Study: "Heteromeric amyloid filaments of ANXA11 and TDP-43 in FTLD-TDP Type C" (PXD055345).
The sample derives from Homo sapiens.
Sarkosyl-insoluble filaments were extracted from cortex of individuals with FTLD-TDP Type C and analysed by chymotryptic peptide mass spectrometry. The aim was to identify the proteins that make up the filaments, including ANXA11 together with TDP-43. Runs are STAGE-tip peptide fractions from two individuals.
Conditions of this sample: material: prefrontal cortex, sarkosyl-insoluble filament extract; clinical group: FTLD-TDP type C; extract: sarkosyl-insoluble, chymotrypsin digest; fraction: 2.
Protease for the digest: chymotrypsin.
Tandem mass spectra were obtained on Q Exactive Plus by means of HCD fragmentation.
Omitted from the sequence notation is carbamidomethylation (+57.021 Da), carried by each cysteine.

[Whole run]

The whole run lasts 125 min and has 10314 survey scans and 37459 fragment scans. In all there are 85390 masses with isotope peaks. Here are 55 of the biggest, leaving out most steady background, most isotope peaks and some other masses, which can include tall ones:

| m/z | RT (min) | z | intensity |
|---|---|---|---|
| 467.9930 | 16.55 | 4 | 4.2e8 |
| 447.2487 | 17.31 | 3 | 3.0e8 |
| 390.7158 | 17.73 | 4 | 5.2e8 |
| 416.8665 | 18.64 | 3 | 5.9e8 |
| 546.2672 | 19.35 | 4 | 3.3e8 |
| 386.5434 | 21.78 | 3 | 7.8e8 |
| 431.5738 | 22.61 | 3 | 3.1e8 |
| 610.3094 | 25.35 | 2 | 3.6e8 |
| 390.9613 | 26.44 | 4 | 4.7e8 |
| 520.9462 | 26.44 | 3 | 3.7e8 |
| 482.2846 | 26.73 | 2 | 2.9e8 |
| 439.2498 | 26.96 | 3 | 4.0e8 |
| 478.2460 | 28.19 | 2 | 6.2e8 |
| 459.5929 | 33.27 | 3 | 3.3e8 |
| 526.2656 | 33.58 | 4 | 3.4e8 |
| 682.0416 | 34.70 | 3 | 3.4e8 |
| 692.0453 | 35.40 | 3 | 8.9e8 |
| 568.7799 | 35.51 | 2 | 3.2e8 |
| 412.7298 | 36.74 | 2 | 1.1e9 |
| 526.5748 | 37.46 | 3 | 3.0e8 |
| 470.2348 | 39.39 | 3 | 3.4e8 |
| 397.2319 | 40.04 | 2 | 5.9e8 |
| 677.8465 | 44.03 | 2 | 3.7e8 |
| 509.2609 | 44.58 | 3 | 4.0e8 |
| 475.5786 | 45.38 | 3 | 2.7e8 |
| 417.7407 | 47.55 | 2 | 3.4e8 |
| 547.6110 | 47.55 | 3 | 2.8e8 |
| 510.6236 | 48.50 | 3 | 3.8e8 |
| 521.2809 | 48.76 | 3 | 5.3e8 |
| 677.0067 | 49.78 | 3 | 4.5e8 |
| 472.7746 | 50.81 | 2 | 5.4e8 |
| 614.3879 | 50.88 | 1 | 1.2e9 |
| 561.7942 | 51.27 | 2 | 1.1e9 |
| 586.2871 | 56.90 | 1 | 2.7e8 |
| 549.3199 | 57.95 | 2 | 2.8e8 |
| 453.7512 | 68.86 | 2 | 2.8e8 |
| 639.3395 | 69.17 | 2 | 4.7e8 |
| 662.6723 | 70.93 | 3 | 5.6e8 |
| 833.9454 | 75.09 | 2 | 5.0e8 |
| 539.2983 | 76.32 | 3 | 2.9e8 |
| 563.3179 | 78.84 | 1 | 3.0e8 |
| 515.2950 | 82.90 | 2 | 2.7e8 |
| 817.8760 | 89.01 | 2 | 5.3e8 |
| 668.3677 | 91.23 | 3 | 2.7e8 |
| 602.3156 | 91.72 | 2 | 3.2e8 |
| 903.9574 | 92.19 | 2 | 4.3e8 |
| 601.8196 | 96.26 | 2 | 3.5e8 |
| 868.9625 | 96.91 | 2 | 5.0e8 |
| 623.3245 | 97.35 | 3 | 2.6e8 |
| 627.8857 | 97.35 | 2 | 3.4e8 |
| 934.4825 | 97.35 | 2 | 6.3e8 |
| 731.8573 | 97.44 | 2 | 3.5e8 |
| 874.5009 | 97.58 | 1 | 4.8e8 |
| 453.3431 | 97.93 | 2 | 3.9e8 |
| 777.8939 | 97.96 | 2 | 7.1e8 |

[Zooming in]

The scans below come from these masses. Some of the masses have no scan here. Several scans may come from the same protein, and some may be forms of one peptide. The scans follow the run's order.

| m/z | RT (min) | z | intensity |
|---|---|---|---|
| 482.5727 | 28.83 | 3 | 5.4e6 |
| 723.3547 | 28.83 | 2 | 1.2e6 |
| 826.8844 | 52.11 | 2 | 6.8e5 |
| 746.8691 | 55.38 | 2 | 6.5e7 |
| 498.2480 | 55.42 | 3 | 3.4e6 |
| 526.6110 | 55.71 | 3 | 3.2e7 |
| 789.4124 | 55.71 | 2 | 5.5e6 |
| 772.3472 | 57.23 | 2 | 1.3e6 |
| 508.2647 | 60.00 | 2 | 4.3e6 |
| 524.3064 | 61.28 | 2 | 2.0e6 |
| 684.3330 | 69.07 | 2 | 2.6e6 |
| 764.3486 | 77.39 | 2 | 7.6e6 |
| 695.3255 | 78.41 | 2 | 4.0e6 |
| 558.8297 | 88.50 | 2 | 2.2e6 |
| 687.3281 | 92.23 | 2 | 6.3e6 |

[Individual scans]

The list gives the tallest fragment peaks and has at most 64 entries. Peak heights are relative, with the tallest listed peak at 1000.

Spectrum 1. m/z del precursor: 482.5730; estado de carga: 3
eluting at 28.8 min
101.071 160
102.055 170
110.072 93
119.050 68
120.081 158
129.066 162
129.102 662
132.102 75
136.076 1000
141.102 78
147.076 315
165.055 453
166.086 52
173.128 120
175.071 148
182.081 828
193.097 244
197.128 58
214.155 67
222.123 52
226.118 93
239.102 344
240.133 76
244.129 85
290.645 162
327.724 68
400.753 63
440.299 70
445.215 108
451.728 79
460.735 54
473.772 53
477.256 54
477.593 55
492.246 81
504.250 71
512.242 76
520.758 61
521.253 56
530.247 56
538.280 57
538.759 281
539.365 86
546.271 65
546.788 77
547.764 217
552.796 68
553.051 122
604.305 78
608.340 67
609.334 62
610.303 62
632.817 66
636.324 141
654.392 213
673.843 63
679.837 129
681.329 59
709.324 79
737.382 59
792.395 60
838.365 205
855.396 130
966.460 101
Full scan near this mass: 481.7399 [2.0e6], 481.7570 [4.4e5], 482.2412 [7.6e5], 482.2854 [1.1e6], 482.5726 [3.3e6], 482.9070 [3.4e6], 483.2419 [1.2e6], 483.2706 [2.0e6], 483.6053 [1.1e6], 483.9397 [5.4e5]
Annotation:
- y1+, 182.081
- y2+, 239.102
- y5+, 608.340
- y6+, 737.382
- y10++, 636.324
- y11++, 679.837
- b2+, 175.071
- b4+, 445.215
- b6+, 709.324
- b7+, 838.365
- b8+, 966.460
- b9++, 547.764
- b10++, 604.305
- b11++, 632.817
- y8-H2O++, 492.246
- b9-H2O++, 538.759
- a2+, 147.076
- a6+, 681.329
- Imm-Q, 101.071
- Imm-E, 102.055
- Imm-Y, 136.076
Proposed sequence: SSNRYTEKQIGY 99%

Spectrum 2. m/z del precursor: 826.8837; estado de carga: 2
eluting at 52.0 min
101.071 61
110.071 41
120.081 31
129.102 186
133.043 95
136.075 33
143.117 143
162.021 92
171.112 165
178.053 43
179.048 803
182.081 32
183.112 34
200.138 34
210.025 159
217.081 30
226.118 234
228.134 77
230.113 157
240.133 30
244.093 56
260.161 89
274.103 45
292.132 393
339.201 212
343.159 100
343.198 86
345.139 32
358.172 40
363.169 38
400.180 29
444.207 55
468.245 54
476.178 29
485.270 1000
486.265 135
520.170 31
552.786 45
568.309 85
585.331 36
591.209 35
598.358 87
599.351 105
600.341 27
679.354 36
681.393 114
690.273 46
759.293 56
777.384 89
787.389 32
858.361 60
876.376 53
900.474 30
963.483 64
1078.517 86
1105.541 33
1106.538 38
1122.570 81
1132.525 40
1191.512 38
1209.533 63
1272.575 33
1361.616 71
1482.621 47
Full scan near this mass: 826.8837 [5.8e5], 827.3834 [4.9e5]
Annotation:
- y1+, 179.048
- y2+, 292.132
- y3+, 363.169
- y7+, 777.384
- y9+, 963.483
- y10+, 1078.517
- b2+, 171.112
- b3+, 228.134
- b4+, 343.159
- b5+, 444.207
- b7+, 690.273
- b9+, 876.376
- b11+, 1132.525
- b8-H2O+, 759.293
- b9-H2O+, 858.361
- b13-H2O+, 1272.575
- a2+, 143.117
- a3+, 200.138
- internal-SAA, 230.113
- internal-AGD, 244.093
- internal-GDT, 274.103
- internal-SAAL, 343.198
- internal-AGDT, 345.139
- internal-QSAA, 358.172
- Imm-Q, 101.071
- Imm-C(cam), 133.043
Proposed sequence: VAGDTMDSVKQSAALC 99%

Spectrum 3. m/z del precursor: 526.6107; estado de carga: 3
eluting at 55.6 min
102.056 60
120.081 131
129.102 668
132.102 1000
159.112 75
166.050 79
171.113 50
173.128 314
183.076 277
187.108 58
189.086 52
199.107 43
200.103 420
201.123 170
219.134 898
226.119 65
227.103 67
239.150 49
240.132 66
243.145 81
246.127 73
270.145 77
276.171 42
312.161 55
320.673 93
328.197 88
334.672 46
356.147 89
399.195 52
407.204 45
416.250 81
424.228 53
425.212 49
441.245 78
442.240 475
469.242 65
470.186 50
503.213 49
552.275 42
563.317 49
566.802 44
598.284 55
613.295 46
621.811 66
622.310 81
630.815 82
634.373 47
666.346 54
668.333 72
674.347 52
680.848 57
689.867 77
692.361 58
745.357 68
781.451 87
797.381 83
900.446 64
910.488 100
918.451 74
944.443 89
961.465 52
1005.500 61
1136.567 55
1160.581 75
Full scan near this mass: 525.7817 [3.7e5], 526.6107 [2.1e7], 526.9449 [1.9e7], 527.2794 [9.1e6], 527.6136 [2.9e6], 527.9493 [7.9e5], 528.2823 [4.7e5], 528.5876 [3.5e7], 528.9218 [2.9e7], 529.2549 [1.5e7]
Annotation:
- y1+, 132.102
- y2+, 219.134
- y6+, 634.373
- y7+, 781.451
- y8+, 910.488
- y10+, 1136.567
- y12++, 689.867
- b2+, 200.103
- b3+, 328.197
- b4+, 442.240
- b5++, 270.145
- b6+, 668.333
- b6++, 334.672
- b7+, 797.381
- b7++, 399.195
- b8+, 944.443
- b11++, 630.815
- y2-H2O+, 201.123
- y12-H2O++, 680.848
- b2-NH3+, 183.076
- b4-H2O+, 424.228
- b4-NH3+, 425.212
- b11-H2O++, 621.811
- b11-NH3++, 622.310
- internal-SV-CO, 159.112
- internal-SV, 187.108
- internal-TS, 189.086
- internal-PE-CO, 199.107
- internal-PE, 227.103
- internal-KN, 243.145
- internal-FK, 276.171
- internal-PEE, 356.147
- internal-KTSV, 416.250
- internal-KNPE, 469.242
- internal-NPEE, 470.186
- internal-PEEF, 503.213
- Imm-E, 102.056
- Imm-F, 120.081
Proposed sequence: AQKNPEEFKTSVSL 99%

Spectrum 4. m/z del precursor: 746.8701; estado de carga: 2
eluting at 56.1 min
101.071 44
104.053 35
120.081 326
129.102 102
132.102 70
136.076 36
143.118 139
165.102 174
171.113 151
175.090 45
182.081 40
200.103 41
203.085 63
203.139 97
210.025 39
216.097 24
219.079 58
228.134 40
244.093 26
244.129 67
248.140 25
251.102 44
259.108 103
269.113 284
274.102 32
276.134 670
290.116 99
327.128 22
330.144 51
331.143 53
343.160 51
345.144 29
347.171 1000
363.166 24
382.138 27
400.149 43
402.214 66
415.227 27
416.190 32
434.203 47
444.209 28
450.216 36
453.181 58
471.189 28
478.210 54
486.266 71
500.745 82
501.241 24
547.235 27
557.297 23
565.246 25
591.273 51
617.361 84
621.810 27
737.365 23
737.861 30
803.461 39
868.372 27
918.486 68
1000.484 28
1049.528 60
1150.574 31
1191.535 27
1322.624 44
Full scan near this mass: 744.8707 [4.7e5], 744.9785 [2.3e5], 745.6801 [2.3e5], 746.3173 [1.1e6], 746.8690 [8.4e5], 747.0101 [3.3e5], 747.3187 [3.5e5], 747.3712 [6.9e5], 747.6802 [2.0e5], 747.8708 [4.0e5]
Relative to scan 2, this peptide measures about 160.03 Da lighter. The peaks in common include that scan's b2+, b3+, b4+ and b5+. Moved by the same mass: that scan's y2+ to 132.102 (y1+ here), y3+ to 203.139 (y2+ here), y7+ to 617.361 (y6+ here), y9+ to 803.461 (y8+ here), y10+ to 918.486 (y9+ here).
Annotation:
- y1+, 132.102
- y2+, 203.139
- y6+, 617.361
- y8+, 803.461
- y9+, 918.486
- y10+, 1049.528
- y11+, 1150.574
- y13+, 1322.624
- b2+, 171.113
- b3+, 228.134
- b4+, 343.160
- b5+, 444.209
- a2+, 143.118
- p-H2O++, 737.861
- Imm-Q, 101.071
- Imm-M, 104.053
Proposed sequence: VAGDTMDSVKQSAAL 99%

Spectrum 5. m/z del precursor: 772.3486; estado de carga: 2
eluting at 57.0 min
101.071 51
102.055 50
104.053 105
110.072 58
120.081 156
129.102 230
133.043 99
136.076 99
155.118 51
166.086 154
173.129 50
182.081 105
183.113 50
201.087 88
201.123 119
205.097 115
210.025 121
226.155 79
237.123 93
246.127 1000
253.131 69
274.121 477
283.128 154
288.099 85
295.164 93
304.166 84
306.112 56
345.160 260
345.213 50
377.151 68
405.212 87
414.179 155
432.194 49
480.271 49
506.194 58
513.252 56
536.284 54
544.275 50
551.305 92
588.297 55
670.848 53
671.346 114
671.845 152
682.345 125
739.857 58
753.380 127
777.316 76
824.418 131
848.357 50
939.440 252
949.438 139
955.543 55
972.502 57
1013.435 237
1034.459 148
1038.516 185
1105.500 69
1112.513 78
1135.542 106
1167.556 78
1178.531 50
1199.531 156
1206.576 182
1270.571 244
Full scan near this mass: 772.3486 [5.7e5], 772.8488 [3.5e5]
Annotation:
- y1+, 166.086
- y2+, 237.123
- y9+, 1013.435
- y10+, 1112.513
- y11+, 1199.531
- y12+, 1270.571
- b2+, 274.121
- b3+, 345.160
- b4+, 432.194
- b11+, 1178.531
- y9-CH4SO+, 949.438
- y11-CH4SO+, 1135.542
- y12-CH4SO+, 1206.576
- b4-H2O+, 414.179
- b5-H2O+, 513.252
- a1+, 133.043
- a2+, 246.127
- internal-AE, 201.087
- Imm-E, 102.055
- Imm-M, 104.053
- Imm-F, 120.081
Proposed sequence: CIASVGSREM(ox)AEAF 99%
Apparently also in the isolation window: SSMAEVDAAMAARPH (2+), giving y2+ 253.131, b3+ 306.112, b4+ 377.151, y4+ 480.271, b5+ 506.194, y5+ 551.305, y6+ 682.345, y7+ 753.380, y8+ 824.418, y9+ 939.440, y10+ 1038.516, y11+ 1167.556

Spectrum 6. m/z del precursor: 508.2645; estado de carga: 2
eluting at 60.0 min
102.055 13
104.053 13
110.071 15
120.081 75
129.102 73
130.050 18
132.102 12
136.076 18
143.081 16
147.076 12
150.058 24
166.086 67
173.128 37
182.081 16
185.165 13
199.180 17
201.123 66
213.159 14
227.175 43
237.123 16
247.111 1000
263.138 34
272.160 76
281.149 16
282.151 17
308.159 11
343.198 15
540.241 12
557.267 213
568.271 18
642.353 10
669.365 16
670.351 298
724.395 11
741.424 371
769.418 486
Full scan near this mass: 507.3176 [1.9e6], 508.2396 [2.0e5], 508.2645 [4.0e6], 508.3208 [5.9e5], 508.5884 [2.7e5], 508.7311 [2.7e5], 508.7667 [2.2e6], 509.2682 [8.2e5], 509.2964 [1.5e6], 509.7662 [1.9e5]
Annotation:
- y1+, 150.058
- y2+, 247.111
- b5+, 557.267
- b6+, 670.351
- b7+, 769.418
- b5-NH3+, 540.241
- a6+, 642.353
- a7+, 741.424
- internal-LV-CO, 185.165
- internal-LV, 213.159
- Imm-M, 104.053
Proposed sequence: RTSPDLVPM 99%

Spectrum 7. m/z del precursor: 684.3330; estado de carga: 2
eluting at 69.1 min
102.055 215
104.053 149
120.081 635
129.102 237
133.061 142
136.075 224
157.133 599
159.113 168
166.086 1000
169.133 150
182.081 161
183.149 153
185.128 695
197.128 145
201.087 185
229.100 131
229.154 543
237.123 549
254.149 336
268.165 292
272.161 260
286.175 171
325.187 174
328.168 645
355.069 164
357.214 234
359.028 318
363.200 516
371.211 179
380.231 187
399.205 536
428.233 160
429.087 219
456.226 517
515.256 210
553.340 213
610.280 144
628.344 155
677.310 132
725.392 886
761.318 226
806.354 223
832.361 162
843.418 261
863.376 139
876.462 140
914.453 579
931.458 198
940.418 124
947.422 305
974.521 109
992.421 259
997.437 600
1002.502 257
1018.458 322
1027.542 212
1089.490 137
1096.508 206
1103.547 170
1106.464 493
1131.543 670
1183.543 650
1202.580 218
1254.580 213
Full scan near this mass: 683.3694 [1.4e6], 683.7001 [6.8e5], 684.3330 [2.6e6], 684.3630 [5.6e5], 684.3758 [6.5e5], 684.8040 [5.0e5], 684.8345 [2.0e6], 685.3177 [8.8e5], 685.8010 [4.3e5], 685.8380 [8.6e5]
Relative to scan 5, this peptide measures about 176.03 Da lighter. Recurring here: scan 5's y1+ and y2+. Shifted by that mass: scan 5's b11+ to 1002.502 (b10+ here).
Annotation:
- y1+, 166.086
- y2+, 237.123
- y8+, 940.418
- y9+, 997.437
- y10+, 1096.508
- y11+, 1183.543
- y12+, 1254.580
- b2+, 185.128
- b3+, 272.161
- b9+, 931.458
- b10+, 1002.502
- b11+, 1131.543
- b12+, 1202.580
- b3-H2O+, 254.149
- a2+, 157.133
- a11+, 1103.547
- internal-AE, 201.087
- Imm-E, 102.055
- Imm-M, 104.053
- Imm-F, 120.081
Proposed sequence: IASVGSREMAEAF 99%

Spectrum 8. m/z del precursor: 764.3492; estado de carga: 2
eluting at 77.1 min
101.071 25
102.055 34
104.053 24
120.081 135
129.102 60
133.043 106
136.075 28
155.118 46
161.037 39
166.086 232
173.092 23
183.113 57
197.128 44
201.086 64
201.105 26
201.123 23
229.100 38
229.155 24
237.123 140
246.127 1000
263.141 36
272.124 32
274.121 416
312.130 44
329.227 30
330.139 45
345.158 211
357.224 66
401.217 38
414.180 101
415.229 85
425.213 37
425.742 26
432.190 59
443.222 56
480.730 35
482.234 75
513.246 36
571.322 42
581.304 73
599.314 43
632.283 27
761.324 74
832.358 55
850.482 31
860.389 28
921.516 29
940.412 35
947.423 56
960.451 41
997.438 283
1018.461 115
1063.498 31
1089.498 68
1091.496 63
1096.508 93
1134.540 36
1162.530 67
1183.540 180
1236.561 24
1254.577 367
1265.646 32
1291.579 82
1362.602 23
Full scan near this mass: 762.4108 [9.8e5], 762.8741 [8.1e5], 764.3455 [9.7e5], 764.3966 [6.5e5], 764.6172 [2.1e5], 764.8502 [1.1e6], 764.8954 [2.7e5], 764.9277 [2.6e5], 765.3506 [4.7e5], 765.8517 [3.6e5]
Against scan 5, this peptide measures about 16.00 Da lighter. The peaks in common include that scan's b2+, b3+, b4+, y1+ and y2+. Moved by the same mass: that scan's b11+ to 1162.530, y9+ to 997.438, y10+ to 1096.508, y11+ to 1183.540, y12+ to 1254.577.
Annotation:
- y1+, 166.086
- y2+, 237.123
- y8+, 940.412
- y9+, 997.438
- y10+, 1096.508
- y11+, 1183.540
- y12+, 1254.577
- b2+, 274.121
- b3+, 345.158
- b4+, 432.190
- b9+, 960.451
- b9++, 480.730
- b10+, 1091.496
- b11+, 1162.530
- b12+, 1291.579
- b13+, 1362.602
- y12-H2O+, 1236.561
- b4-H2O+, 414.180
- b5-H2O+, 513.246
- a1+, 133.043
- a2+, 246.127
- a10+, 1063.498
- a11+, 1134.540
- internal-AE-CO, 173.092
- internal-AE, 201.086
- internal-AEA, 272.124
- Imm-E, 102.055
- Imm-M, 104.053
- Imm-F, 120.081
Proposed sequence: CIASVGSREMAEAF 99%

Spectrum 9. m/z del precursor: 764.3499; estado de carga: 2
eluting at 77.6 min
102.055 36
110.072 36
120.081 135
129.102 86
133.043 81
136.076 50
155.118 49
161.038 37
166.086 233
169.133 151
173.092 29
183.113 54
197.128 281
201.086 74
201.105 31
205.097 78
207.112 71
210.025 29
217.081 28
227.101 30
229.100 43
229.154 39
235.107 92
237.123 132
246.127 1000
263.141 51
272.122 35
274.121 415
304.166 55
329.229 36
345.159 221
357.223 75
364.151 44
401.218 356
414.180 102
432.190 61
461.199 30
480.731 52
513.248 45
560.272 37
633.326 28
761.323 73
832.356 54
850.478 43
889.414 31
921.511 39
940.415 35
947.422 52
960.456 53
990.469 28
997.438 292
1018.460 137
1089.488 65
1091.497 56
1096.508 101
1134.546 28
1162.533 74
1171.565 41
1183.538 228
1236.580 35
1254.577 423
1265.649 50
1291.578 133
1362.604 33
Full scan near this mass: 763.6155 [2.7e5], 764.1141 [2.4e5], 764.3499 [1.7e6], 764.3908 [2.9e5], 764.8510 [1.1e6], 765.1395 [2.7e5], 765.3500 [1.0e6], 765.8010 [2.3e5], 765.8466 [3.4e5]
Same precursor as scan 8. The peaks in common include that scan's b13+, y1+, y2+, y8+, y9+, y10+, y11+ and y12+.
Annotation:
- y1+, 166.086
- y2+, 237.123
- y8+, 940.415
- y9+, 997.438
- y10+, 1096.508
- y11+, 1183.538
- y12+, 1254.577
- b2+, 274.121
- b3+, 345.159
- b4+, 432.190
- b9+, 960.456
- b9++, 480.731
- b10+, 1091.497
- b11+, 1162.533
- b12+, 1291.578
- b13+, 1362.604
- b4-H2O+, 414.180
- b5-H2O+, 513.248
- a1+, 133.043
- a2+, 246.127
- internal-AE-CO, 173.092
- internal-AE, 201.086
- internal-AEA, 272.122
- Imm-E, 102.055
- Imm-F, 120.081
Proposed sequence: CIASVGSREMAEAF 99%

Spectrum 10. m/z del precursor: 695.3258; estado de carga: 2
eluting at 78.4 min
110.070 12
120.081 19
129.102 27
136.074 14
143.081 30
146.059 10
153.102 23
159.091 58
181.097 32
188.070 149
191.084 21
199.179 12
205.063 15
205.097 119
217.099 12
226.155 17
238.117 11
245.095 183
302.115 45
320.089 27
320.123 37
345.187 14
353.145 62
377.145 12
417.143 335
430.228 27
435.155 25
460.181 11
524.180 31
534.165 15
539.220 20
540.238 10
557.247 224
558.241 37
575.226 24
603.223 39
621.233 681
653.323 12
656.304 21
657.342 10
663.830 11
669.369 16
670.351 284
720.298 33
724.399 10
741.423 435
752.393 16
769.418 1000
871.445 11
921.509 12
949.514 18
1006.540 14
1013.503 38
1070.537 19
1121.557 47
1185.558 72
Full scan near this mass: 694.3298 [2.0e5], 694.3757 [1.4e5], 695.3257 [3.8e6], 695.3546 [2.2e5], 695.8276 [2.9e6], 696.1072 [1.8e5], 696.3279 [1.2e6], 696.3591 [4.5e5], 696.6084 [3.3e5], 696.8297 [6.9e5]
Relative to scan 6, this peptide measures about 374.12 Da heavier. The peaks in common include scan 6's b6+ and b7+. Shifted by that mass: scan 6's y1+ to 524.180 (y4+ here), y2+ to 621.233 (y5+ here).
Annotation:
- y1+, 205.097
- y2+, 320.123
- y3+, 377.145
- y4+, 524.180
- y5+, 621.233
- y6+, 720.298
- b3+, 345.187
- b6+, 670.351
- b7+, 769.418
- b9+, 1013.503
- b10+, 1070.537
- b11+, 1185.558
- y2-H2O+, 302.115
- y4-CH4SO+, 460.181
- y5-H2O+, 603.223
- y6-CH4SO+, 656.304
- b5-NH3+, 540.238
- b6-NH3+, 653.323
- b7-NH3+, 752.393
- b11-CH4SO+, 1121.557
- a7+, 741.423
- internal-M(ox)G, 205.063
- internal-PM(ox)-CO, 217.099
- internal-PM(ox), 245.095
- internal-M(ox)GD, 320.089
- internal-PM(ox)GD, 417.143
- Imm-W, 159.091
Proposed sequence: RTSPDLVPM(ox)GDW 99%

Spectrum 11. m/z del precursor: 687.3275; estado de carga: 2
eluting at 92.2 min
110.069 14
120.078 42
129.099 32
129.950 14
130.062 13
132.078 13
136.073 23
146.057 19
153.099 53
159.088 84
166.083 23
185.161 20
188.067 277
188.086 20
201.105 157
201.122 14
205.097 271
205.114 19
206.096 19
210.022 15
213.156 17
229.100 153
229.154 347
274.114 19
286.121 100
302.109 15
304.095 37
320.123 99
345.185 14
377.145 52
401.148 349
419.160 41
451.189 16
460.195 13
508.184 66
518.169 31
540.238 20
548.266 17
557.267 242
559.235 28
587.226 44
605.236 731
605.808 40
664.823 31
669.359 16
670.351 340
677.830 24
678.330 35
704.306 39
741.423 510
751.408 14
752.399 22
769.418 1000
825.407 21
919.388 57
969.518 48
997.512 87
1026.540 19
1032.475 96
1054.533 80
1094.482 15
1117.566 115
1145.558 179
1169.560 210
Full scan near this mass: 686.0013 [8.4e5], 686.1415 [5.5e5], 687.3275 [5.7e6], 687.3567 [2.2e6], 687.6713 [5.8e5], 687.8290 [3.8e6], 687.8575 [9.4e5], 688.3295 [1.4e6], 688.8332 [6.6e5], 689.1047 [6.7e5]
Against scan 10, the neutral mass is about 16.00 Da lighter. Recurring here: scan 10's b3+, b6+, b7+, y1+, y2+ and y3+. Shifted by that mass: scan 10's b9+ to 997.512, b10+ to 1054.533, b11+ to 1169.560, y4+ to 508.184, y5+ to 605.236.
Annotation:
- y1+, 205.097
- y2+, 320.123
- y3+, 377.145
- y4+, 508.184
- y5+, 605.236
- y6+, 704.306
- b3+, 345.185
- b5+, 557.267
- b6+, 670.351
- b7+, 769.418
- b9+, 997.512
- b10+, 1054.533
- b11+, 1169.560
- y2-H2O+, 302.109
- y5-H2O+, 587.226
- b5-NH3+, 540.238
- b7-H2O+, 751.408
- b7-NH3+, 752.399
- a7+, 741.423
- a9+, 969.518
- a10+, 1026.540
- internal-PM-CO, 201.105
- internal-PM, 229.100
- internal-PMG, 286.121
- internal-MGD, 304.095
- internal-PMGD, 401.148
Proposed sequence: RTSPDLVPMGDW 99%

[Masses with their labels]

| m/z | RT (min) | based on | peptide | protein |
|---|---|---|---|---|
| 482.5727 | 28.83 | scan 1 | SSNRYTEKQIGY | AP2A2 |
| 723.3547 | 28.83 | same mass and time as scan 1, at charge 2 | SSNRYTEKQIGY | AP2A2 |
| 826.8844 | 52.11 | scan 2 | VAGDTMDSVKQSAALC | AP2A2 |
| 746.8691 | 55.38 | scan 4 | VAGDTMDSVKQSAAL | AP2A2 |
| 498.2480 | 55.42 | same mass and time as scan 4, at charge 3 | VAGDTMDSVKQSAAL | AP2A2 |
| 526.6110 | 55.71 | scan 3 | AQKNPEEFKTSVSL | AP2A2 |
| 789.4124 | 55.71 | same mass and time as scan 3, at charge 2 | AQKNPEEFKTSVSL | AP2A2 |
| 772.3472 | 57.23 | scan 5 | CIASVGSREM(ox)AEAF | AP2A2 |
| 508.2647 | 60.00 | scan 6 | RTSPDLVPM | AP2A2 |
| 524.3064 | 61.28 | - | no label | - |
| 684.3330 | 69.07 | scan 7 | IASVGSREMAEAF | AP2A2 |
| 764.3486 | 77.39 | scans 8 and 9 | CIASVGSREMAEAF | AP2A2 |
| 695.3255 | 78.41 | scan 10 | RTSPDLVPM(ox)GDW | AP2A2 |
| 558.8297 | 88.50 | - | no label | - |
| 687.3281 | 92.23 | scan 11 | RTSPDLVPMGDW | AP2A2 |

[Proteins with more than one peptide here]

- Scans 1, 2, 3, 4, 5, 6, 7, 8, 9, 10 and 11: 8 peptides of AP-2 complex subunit alpha-2 (AP2A2, O94973). These scans cover residues 84-95, 134-147, 156-171, 177-188 and 215-228 of its 939 residues.